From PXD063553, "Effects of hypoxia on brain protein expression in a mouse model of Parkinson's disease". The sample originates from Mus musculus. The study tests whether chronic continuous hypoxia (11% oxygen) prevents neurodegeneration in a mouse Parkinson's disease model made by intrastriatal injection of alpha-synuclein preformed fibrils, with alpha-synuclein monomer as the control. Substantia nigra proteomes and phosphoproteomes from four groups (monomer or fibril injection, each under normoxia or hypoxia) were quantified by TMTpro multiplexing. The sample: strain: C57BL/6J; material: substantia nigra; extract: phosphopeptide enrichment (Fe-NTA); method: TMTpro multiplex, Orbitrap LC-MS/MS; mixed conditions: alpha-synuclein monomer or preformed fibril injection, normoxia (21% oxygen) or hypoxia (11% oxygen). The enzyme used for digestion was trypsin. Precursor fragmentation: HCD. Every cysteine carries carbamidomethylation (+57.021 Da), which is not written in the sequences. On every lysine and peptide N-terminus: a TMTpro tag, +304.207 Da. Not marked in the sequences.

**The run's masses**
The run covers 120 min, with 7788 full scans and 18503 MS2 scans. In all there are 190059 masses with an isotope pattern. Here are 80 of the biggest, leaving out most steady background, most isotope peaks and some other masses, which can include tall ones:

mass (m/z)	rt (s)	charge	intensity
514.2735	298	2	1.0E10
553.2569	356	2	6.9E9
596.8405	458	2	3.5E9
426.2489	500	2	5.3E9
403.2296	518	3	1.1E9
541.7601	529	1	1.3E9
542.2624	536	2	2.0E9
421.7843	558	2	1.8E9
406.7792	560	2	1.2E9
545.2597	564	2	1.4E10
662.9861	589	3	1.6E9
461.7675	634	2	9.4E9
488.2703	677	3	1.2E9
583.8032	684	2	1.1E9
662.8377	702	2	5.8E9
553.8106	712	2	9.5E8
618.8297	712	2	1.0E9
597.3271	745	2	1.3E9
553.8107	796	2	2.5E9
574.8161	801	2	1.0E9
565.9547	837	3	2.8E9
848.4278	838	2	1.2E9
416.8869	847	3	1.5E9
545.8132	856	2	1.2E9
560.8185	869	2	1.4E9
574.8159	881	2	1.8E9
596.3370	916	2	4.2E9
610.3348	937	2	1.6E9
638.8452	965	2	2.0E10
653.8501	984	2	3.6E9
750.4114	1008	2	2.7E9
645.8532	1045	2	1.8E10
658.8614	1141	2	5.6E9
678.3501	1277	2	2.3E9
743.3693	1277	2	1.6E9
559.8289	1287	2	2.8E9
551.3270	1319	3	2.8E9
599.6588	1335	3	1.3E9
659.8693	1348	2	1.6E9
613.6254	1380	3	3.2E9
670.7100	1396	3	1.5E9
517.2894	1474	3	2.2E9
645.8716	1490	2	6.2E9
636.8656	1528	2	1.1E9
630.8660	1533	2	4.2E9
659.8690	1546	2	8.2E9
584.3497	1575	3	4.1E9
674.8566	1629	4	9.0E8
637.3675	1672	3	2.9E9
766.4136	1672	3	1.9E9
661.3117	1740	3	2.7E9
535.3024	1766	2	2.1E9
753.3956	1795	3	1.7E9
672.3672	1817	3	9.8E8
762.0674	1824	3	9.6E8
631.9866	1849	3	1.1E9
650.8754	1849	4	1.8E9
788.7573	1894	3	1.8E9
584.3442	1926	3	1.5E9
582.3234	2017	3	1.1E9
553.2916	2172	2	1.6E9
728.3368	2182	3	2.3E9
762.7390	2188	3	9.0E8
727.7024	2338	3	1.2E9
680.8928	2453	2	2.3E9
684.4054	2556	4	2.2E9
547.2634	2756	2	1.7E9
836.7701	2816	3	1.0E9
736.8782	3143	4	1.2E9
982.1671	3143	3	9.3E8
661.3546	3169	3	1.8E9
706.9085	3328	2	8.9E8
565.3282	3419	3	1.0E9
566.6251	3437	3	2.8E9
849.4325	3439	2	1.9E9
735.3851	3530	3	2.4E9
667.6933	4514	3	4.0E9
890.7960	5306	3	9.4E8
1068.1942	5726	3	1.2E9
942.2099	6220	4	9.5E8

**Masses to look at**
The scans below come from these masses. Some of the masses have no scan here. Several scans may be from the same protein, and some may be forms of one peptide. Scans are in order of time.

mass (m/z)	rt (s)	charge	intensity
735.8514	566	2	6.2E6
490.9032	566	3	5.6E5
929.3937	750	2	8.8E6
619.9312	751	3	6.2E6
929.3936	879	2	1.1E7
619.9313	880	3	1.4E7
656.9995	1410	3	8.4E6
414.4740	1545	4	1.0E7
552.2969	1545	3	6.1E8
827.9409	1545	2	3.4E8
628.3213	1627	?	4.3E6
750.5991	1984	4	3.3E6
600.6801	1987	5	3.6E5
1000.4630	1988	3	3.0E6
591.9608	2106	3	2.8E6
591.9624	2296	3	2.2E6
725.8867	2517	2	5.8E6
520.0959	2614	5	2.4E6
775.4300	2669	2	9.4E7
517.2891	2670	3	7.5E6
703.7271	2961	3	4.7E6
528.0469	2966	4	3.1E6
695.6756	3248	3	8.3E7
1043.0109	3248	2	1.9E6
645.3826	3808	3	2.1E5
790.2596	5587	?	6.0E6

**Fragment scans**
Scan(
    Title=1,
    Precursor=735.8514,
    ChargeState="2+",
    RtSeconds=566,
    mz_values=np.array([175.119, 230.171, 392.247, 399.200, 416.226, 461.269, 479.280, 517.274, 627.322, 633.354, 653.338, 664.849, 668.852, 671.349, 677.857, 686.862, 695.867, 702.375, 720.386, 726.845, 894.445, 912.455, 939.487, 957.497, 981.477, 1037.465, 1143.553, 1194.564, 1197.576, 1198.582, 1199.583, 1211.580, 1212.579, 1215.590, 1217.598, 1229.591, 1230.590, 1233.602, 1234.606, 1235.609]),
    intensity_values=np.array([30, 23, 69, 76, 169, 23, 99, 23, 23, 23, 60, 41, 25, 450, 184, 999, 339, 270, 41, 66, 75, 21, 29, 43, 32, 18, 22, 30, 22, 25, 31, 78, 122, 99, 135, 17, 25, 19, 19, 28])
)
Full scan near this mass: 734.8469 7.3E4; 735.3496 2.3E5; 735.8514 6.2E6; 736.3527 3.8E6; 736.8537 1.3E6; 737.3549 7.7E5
Fragment annotation:
175.119,y1 +R
416.226,y4 +PGS
517.274,y5 +T
671.349,y7 +PG
392.247,b1 +S
479.280,b2 +S
633.354,b4 +PG
399.200,y4-17
653.338,y7-18
894.445,y10-98
981.477,y11-98
461.269,b2-18
702.375,b5-98
957.497,b8-98
1037.465,b8-18
686.862,prec-98^2
726.845,prec-18^2
Assignment: SSPGS(ph)PGTPGSR 98%
Protein: Microtubule-associated protein tau (Mapt, P10637)

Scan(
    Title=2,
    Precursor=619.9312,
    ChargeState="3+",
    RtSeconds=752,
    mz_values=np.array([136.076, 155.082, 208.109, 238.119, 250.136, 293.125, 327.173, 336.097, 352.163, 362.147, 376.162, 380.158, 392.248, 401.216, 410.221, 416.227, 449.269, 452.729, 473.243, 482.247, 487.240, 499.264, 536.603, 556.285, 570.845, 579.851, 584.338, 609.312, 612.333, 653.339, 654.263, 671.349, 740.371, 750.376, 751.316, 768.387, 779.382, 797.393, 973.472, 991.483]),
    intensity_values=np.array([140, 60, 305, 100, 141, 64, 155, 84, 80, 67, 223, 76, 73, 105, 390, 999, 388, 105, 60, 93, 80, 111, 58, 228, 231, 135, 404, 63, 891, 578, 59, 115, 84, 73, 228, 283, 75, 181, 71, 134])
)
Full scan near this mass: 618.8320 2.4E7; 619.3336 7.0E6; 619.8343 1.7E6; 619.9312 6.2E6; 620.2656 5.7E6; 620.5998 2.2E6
Fragment annotation:
416.227,y4
654.263,y6 +GT(ph)
751.316,y7 +P
376.162,y7^2
392.248,b1 +S
449.269,b2 +G
612.333,b3 +Y
499.264,y5-98
250.136,y5-98^2
556.285,y6-98
653.339,y7-98
327.173,y7-98^2
740.371,y8-98
797.393,y9-98
768.387,b5-98
584.338,a3
155.082,PG internal
336.097,PGT(ph) internal
136.076,Y immonium
Assignment: SGYSS(ph)PGSPGT(ph)PGSR 80%; SGYS(ph)SPGSPGT(ph)PGSR 15%
These differ only in where the modification sits.
Protein: Microtubule-associated protein tau (Mapt, P10637)

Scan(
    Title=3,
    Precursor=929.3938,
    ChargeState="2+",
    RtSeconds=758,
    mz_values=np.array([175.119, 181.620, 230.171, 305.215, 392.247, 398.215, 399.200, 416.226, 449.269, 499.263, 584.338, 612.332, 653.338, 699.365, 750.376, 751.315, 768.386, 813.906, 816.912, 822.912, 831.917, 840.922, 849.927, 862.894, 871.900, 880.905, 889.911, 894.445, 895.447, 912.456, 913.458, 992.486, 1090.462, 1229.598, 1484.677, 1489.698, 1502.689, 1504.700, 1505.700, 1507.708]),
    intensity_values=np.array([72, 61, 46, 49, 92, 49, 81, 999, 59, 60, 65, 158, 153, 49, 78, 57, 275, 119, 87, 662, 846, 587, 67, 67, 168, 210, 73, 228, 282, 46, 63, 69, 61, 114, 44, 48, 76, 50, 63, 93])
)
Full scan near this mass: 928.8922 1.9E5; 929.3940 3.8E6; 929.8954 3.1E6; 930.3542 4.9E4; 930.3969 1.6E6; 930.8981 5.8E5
Relative to scan 1, the neutral mass is about 387.08 Da heavier. Recurring here: that scan's b1, y1 and y4.
Fragment annotation:
175.119,y1 +R
416.226,y4 +PGS
751.315,y7 +PGT(ph)
392.247,b1 +S
449.269,b2 +G
612.332,b3 +Y
699.365,b4 +S
398.215,y4-18
399.200,y4-17
499.263,y5-98
653.338,y7-98
894.445,y10-98
768.386,b5-98
584.338,a3
305.215,tag ion
Assignment: SGYSS(ph)PGSPGT(ph)PGSR 90%; SGYSSPGS(ph)PGT(ph)PGSR 5%
These differ only in where the modification sits.
Protein: Microtubule-associated protein tau (Mapt, P10637)

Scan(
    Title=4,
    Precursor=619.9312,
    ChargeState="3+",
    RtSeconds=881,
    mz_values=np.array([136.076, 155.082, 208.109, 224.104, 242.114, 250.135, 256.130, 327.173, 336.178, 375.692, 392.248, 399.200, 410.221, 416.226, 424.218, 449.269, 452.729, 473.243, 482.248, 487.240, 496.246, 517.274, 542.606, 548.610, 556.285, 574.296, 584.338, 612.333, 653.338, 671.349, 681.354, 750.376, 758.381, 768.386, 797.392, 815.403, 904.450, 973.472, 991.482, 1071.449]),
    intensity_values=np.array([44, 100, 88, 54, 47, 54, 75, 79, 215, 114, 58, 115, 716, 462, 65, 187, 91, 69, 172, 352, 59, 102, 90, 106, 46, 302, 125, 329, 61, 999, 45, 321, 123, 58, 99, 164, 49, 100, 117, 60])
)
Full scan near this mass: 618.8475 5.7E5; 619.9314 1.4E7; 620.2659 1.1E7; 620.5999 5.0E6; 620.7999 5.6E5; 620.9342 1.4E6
Same neutral mass as scan 3, at another charge, but 2 min later. A modification may sit on another residue here, which would move the fragments between the two sites. The peaks in common include scan 3's b1, b2, b3 and y4.
Fragment annotation:
416.226,y4
517.274,y5 +T
574.296,y6 +G
671.349,y7 +P
336.178,y7^2
758.381,y8 +S
815.403,y9 +G
392.248,b1 +S
449.269,b2 +G
612.333,b3 +Y
399.200,y4-17
250.135,y5-18^2
556.285,y6-18
653.338,y7-18
327.173,y7-18^2
797.392,y9-18
681.354,b4-98
584.338,a3
155.082,PG internal
224.104,PGS-18 internal
242.114,PGS internal
256.130,PGT internal
136.076,Y immonium
Assignment: SGYS(ph)S(ph)PGSPGTPGSR 95%
Protein: Microtubule-associated protein tau (Mapt, P10637)

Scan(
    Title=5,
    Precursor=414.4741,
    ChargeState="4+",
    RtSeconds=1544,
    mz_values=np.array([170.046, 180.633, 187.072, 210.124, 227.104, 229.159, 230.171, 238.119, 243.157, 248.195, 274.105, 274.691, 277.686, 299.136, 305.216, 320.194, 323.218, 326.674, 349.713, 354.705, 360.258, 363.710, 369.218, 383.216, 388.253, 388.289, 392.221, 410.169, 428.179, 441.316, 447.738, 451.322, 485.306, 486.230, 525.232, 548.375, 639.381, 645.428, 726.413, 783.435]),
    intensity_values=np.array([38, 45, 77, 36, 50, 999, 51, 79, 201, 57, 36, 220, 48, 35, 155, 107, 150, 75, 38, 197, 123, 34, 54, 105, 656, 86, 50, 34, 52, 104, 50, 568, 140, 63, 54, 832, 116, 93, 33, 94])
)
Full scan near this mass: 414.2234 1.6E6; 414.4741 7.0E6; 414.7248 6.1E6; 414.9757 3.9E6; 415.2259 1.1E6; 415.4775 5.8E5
Fragment annotation:
451.322,y1 +K
548.375,y2 +P
274.691,y2^2
645.428,y3 +P
323.218,y3^2
486.230,b1 +T(ph)
485.306,b2-98
639.381,b4-98
726.413,b5-98
783.435,b6-98
274.105,SGE internal
299.136,PGSG internal
428.179,PGSGE internal
525.232,PPGSGE internal
305.216,tag ion
Assignment: T(ph)PPGSGEPPK 99%
Protein: Microtubule-associated protein tau (Mapt, P10637)

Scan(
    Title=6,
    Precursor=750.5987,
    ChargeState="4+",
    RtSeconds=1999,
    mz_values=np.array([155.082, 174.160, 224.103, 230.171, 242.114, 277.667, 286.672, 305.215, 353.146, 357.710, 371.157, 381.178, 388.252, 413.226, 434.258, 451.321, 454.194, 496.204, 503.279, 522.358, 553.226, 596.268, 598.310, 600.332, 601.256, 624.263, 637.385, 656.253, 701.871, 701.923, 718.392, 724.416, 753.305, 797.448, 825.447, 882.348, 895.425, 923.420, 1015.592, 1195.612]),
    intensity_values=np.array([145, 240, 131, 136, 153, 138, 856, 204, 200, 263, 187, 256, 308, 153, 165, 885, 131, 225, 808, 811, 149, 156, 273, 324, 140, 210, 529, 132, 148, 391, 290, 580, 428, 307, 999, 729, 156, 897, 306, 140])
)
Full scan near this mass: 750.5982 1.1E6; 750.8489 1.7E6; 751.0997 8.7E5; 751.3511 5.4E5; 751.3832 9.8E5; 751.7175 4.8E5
Fragment annotation:
451.321,y1 +K
522.358,y2 +A
637.385,y3 +D
724.416,y4 +S
1195.612,y9
598.310,y9^2
434.258,b1 +E
601.256,b2 +S(ph)
923.420,b5 +PPQ
503.279,b2-98
600.332,b3-98
825.447,b5-98
895.425,a5
155.082,PG internal
224.103,PGS-18 internal
242.114,PGS internal
371.157,EPGS internal
381.178,PPAD internal
496.204,PPADD internal
553.226,PPADDG internal
305.215,tag ion
Assignment: ES(ph)PPQPPADDGAEEPGSETSDAK 90%
Protein: Microtubule-associated protein tau (Mapt, P10637)

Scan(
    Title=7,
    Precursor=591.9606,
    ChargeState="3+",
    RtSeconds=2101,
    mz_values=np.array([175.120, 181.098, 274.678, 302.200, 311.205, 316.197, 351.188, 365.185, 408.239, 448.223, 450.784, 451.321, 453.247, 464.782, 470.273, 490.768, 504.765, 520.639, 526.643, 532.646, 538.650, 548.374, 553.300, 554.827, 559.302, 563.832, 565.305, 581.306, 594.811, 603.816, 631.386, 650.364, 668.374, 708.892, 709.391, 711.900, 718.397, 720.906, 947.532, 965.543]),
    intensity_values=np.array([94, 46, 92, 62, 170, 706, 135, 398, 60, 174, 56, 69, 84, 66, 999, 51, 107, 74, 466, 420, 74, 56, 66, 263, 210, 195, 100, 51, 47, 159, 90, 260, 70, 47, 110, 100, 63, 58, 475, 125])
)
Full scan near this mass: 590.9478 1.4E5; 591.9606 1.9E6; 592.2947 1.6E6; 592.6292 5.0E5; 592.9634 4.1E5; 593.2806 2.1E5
Fragment annotation:
175.120,y1 +R
470.273,y4 +PPT
668.374,y6 +PT
274.678,b2^2 +SR
365.185,b3^2 +T(ph)
453.247,y4-17
650.364,y6-18
947.532,y9-98
631.386,b3-98
316.197,b3-98^2
448.223,b5-98^2
504.765,b6-98^2
603.816,b8-98^2
559.302,prec-98^3
Assignment: SRT(ph)PS(ph)LPTPPTR 60%; SRT(ph)PSLPT(ph)PPTR 35%
These differ only in where the modification sits.
Protein: Microtubule-associated protein tau (Mapt, P10637)

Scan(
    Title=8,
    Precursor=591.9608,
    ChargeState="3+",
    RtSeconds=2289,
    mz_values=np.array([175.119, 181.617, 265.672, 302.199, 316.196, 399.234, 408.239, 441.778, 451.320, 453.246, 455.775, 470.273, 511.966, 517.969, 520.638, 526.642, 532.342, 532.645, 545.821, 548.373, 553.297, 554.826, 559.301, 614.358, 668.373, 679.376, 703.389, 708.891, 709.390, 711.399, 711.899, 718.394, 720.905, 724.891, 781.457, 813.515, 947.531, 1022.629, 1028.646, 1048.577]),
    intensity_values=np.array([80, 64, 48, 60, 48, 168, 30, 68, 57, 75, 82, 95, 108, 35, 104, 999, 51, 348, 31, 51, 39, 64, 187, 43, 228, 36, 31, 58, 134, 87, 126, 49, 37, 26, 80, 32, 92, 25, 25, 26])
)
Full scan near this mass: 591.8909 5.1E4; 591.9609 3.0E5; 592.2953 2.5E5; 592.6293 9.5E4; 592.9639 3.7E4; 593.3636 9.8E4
Fragment annotation:
175.119,y1 +R
470.273,y4 +PPT
668.373,y6 +PT
781.457,y7 +L
453.246,y4-17
947.531,y9-98
1048.577,y10-98
265.672,b2-98^2
316.196,b3-98^2
553.297,b7-98^2
559.301,prec-98^3
Assignment: S(ph)RTPS(ph)LPTPPTR 90%
Protein: Microtubule-associated protein tau (Mapt, P10637)

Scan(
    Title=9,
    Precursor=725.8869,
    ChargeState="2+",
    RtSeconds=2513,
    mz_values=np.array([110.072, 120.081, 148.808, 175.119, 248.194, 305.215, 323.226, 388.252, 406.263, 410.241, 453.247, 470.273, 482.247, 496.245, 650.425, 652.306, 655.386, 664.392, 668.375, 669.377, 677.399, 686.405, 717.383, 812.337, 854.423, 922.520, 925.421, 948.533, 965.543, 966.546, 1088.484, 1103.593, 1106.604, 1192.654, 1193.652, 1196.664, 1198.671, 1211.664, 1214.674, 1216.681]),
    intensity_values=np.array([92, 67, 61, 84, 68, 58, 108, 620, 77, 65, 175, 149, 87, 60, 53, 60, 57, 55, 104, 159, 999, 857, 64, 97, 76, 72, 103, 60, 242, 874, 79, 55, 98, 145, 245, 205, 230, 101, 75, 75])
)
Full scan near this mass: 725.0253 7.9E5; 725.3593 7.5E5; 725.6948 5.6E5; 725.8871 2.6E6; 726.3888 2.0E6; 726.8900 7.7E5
Against scan 8, the neutral mass is about 323.10 Da lighter. Shared peaks include that scan's y1, y4 and y6.
Fragment annotation:
175.119,y1 +R
470.273,y4 +PPT
668.375,y6 +PT
965.543,y9 +PSL
453.247,y4-17
948.533,y9-17
652.306,b3-18
717.383,prec-17^2
305.215,tag ion
Assignment: T(ph)PSLPTPPTR 90%
Protein: Microtubule-associated protein tau (Mapt, P10637)

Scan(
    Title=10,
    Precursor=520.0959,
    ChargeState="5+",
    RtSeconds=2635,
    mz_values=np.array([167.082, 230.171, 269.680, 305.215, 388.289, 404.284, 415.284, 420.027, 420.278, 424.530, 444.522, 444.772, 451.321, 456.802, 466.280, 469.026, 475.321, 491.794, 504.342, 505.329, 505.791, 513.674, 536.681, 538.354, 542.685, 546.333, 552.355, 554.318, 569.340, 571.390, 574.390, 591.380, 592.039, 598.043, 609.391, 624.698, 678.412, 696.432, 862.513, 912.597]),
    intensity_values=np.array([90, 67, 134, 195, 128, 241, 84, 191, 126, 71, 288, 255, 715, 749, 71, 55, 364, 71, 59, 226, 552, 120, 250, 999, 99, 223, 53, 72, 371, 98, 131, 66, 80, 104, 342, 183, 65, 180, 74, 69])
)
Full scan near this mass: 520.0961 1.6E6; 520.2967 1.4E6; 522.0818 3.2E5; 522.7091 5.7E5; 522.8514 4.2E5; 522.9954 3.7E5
Fragment annotation:
451.321,y1 +K
538.354,y2 +S
269.680,y2^2
609.391,y3 +A
404.284,b1 +V
475.321,b2 +A
574.390,b3 +V
415.284,b5^2 +VR
505.791,b6^2 +T(ph)
554.318,b7^2 +P
546.333,b9^3 +PK
862.513,b10^2 +S
591.380,y3-18
678.412,y4-98
696.432,y8-98^2
912.597,b6-98
456.802,b6-98^2
505.329,b7-98^2
305.215,tag ion
Assignment: VAVVRT(ph)PPKSPS(ph)ASK 65%; VAVVRT(ph)PPKS(ph)PSASK 35%
These differ only in where the modification sits.
Protein: Microtubule-associated protein tau (Mapt, P10637)

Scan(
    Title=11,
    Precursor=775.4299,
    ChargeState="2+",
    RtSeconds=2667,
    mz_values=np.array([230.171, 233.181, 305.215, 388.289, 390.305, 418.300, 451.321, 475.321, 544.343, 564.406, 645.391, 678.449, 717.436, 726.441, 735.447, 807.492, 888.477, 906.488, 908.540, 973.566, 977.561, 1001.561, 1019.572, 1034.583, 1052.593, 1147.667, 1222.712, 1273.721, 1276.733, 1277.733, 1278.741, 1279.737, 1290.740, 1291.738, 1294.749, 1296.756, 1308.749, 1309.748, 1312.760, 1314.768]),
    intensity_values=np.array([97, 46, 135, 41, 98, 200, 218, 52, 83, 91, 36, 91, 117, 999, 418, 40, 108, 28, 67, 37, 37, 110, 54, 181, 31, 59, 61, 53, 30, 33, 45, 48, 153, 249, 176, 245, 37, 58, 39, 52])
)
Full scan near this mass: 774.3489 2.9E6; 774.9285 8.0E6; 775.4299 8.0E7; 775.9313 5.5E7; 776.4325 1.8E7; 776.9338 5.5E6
Fragment annotation:
451.321,y1 +K
564.406,y2 +L
678.449,y3 +N
807.492,y4 +E
908.540,y5 +T
418.300,b1 +I
475.321,b2 +G
977.561,y6-98
1034.583,y7-98
544.343,b3-98
645.391,b4-98
888.477,b6-98
1001.561,b7-98
390.305,a1
726.441,prec-98^2
305.215,tag ion
Assignment: IGS(ph)TENLK 99%
Protein: Microtubule-associated protein tau (Mapt, P10637)

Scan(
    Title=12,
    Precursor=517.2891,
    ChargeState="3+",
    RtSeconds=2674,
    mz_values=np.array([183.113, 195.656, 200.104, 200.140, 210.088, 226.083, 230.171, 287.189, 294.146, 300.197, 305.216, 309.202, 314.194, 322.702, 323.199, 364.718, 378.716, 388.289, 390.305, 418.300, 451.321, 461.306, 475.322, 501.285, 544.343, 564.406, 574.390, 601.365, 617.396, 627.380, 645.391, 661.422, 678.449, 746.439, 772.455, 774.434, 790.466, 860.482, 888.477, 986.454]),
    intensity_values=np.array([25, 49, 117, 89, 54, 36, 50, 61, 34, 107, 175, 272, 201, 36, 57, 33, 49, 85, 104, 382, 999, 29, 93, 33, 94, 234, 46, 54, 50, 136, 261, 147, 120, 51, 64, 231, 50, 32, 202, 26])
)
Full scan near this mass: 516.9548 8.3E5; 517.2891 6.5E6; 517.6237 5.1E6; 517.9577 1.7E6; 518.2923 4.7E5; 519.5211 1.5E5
Same neutral mass as scan 11, in a different charge state and at about the same time. Recurring here: that scan's b1, b2, y1, y2 and y3.
Fragment annotation:
451.321,y1 +K
564.406,y2 +L
678.449,y3 +N
418.300,b1 +I
475.322,b2 +G
986.454,b6
661.422,y3-17
790.466,y4-17
544.343,b3-98
645.391,b4-98
774.434,b5-98
888.477,b6-98
390.305,a1
305.216,tag ion
Assignment: IGS(ph)TENLK 90%; IGST(ph)ENLK 5%
These differ only in where the modification sits.
Protein: Microtubule-associated protein tau (Mapt, P10637)

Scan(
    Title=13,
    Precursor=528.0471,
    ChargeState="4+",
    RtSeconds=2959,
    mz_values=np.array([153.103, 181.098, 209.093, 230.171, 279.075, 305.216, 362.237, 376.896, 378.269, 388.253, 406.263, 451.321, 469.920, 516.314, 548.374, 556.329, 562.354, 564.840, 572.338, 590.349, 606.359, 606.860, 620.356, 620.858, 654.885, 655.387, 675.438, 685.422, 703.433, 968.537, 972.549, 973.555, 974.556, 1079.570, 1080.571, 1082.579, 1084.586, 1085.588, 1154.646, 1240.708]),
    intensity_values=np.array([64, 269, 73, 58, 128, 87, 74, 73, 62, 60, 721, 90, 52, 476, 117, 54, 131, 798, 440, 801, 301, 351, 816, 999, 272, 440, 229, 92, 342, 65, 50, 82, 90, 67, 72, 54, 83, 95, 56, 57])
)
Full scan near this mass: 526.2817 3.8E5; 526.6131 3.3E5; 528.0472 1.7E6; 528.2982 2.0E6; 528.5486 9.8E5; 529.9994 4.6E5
Fragment annotation:
451.321,y1 +K
548.374,y2 +P
516.314,y6^2
564.840,y7^2 +P
376.896,y7^3
406.263,b1 +T
590.349,b3 +PS
703.433,b4 +L
556.329,y7-17^2
606.359,y8-98^2
654.885,y9-98^2
572.338,b3-18
685.422,b4-18
378.269,a1
562.354,a3
675.438,a4
279.075,PT(ph) internal
305.216,tag ion
606.860,y8-98^2 iso1
Assignment: TPSLPT(ph)PPTREPK 99%
Protein: Microtubule-associated protein tau (Mapt, P10637)

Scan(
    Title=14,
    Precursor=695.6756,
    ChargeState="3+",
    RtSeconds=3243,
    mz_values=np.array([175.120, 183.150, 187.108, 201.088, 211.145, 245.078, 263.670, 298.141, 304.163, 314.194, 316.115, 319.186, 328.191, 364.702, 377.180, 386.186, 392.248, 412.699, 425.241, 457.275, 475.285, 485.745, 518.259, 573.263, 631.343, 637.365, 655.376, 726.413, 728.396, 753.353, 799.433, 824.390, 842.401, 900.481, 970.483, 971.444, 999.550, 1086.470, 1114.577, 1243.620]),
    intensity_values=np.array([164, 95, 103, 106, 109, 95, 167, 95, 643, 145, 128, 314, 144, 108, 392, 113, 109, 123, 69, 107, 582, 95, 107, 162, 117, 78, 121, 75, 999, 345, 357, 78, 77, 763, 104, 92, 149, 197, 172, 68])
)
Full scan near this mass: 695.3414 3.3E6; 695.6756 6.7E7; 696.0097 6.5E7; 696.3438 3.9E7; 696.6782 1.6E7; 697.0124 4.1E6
Fragment annotation:
175.120,y1 +R
304.163,y2 +E
518.259,y4 +VD
631.343,y5 +L
728.396,y6 +P
364.702,y6^2
799.433,y7 +A
900.481,y8 +T
999.550,y9 +V
1114.577,y10 +D
1243.620,y11 +E
392.248,b1 +S
573.263,b2 +T(ph)
842.401,b5 +PTA
971.444,b6 +E
1086.470,b7 +D
475.285,b2-98
753.353,b4-18
824.390,b5-18
183.150,PL-28 internal
201.088,AE internal
211.145,PL internal
245.078,ED internal
316.115,AED internal
425.241,PLVD internal
Assignment: ST(ph)PTAEDVTAPLVDER 98%
Protein: Microtubule-associated protein tau (Mapt, P10637)

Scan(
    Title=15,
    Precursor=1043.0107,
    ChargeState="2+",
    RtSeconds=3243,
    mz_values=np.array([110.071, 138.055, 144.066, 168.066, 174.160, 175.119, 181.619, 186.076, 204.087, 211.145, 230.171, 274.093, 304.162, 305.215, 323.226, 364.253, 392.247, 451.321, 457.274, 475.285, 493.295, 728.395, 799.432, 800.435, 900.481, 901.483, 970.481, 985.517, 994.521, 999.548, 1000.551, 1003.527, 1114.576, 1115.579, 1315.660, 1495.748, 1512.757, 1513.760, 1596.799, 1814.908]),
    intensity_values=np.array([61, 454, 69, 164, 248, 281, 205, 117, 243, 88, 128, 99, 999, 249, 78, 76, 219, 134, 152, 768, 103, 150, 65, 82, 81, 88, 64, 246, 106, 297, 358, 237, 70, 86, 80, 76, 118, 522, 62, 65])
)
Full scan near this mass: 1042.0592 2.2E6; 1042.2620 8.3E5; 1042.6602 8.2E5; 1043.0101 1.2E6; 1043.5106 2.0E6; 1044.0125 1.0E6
The same neutral mass as scan 14, at another charge and at about the same time. Shared peaks include that scan's b1, y1, y2, y6, y7, y8, y9 and y10.
Fragment annotation:
175.119,y1 +R
304.162,y2 +E
728.395,y6
799.432,y7 +A
900.481,y8 +T
999.548,y9 +V
1114.576,y10 +D
1512.757,y14
392.247,b1 +S
475.285,b2-98
364.253,a1
211.145,PL internal
305.215,tag ion
901.483,y8 iso1
1000.551,y9 iso1
1115.579,y10 iso1
Assignment: ST(ph)PTAEDVTAPLVDER 80%; STPT(ph)AEDVTAPLVDER 15%
These differ only in where the modification sits.
Protein: Microtubule-associated protein tau (Mapt, P10637)

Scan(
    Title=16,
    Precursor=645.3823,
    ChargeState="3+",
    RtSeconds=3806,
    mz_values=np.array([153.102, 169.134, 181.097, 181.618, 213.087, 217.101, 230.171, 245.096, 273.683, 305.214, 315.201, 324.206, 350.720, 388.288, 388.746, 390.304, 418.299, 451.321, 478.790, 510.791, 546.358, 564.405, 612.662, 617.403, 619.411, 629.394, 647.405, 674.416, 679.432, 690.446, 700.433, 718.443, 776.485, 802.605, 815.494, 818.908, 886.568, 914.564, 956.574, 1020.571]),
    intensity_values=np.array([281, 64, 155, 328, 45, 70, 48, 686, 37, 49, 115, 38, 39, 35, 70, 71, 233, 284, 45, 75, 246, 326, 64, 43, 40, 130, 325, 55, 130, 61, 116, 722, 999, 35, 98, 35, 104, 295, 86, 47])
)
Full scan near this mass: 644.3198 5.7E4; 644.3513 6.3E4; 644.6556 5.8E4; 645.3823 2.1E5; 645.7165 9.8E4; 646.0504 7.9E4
Fragment annotation:
451.321,y1 +K
564.405,y2 +L
679.432,y3 +D
776.485,y4 +P
388.746,y4^2
1020.571,y6 +PM(ox)
510.791,y6^2
418.299,b1 +L
546.358,b2 +Q
647.405,b3 +T
718.443,b4 +A
815.494,b5 +P
914.564,b6 +V
956.574,y6-64
478.790,y6-64^2
629.394,b3-18
700.433,b4-18
390.304,a1
619.411,a3
690.446,a4
886.568,a6
213.087,PD internal
217.101,PM(ox)-28 internal
245.096,PM(ox) internal
305.214,tag ion
Assignment: LQTAPVPM(ox)PDLK 99%
Protein: Microtubule-associated protein tau (Mapt, P10637)

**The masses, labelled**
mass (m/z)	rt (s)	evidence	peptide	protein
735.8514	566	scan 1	SSPGS(ph)PGTPGSR	Mapt
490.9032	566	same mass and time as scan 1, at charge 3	SSPGS(ph)PGTPGSR	Mapt
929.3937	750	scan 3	SGYSS(ph)PGSPGT(ph)PGSR (site uncertain)	Mapt
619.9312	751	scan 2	SGYSS(ph)PGSPGT(ph)PGSR (site uncertain)	Mapt
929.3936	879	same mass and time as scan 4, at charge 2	SGYS(ph)S(ph)PGSPGTPGSR	Mapt
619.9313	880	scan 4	SGYS(ph)S(ph)PGSPGTPGSR	Mapt
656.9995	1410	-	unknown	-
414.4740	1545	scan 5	T(ph)PPGSGEPPK	Mapt
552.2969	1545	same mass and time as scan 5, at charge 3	T(ph)PPGSGEPPK	Mapt
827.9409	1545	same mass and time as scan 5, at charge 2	T(ph)PPGSGEPPK	Mapt
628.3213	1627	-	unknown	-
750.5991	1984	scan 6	ES(ph)PPQPPADDGAEEPGSETSDAK	Mapt
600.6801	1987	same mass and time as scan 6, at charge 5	ES(ph)PPQPPADDGAEEPGSETSDAK	Mapt
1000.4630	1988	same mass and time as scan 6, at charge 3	ES(ph)PPQPPADDGAEEPGSETSDAK	Mapt
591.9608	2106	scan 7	SRT(ph)PS(ph)LPTPPTR (site uncertain)	Mapt
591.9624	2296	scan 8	S(ph)RTPS(ph)LPTPPTR	Mapt
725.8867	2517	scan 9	T(ph)PSLPTPPTR	Mapt
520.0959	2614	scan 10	VAVVRT(ph)PPKSPS(ph)ASK (site uncertain)	Mapt
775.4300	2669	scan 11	IGS(ph)TENLK	Mapt
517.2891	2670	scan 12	IGS(ph)TENLK (site uncertain)	Mapt
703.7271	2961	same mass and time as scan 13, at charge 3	TPSLPT(ph)PPTREPK	Mapt
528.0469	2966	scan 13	TPSLPT(ph)PPTREPK	Mapt
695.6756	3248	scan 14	ST(ph)PTAEDVTAPLVDER	Mapt
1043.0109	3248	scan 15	ST(ph)PTAEDVTAPLVDER (site uncertain)	Mapt
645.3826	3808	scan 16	LQTAPVPM(ox)PDLK	Mapt
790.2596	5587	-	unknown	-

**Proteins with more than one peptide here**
- Scans 1, 2, 3, 4, 5, 6, 7, 8, 9, 10, 11, 12, 13, 14, 15 and 16: 11 peptides of Microtubule-associated protein tau (Mapt, P10637). These scans cover residues 34-72, 473-482, 487-516, 518-532, 535-546 and 552-559 of its 733 residues.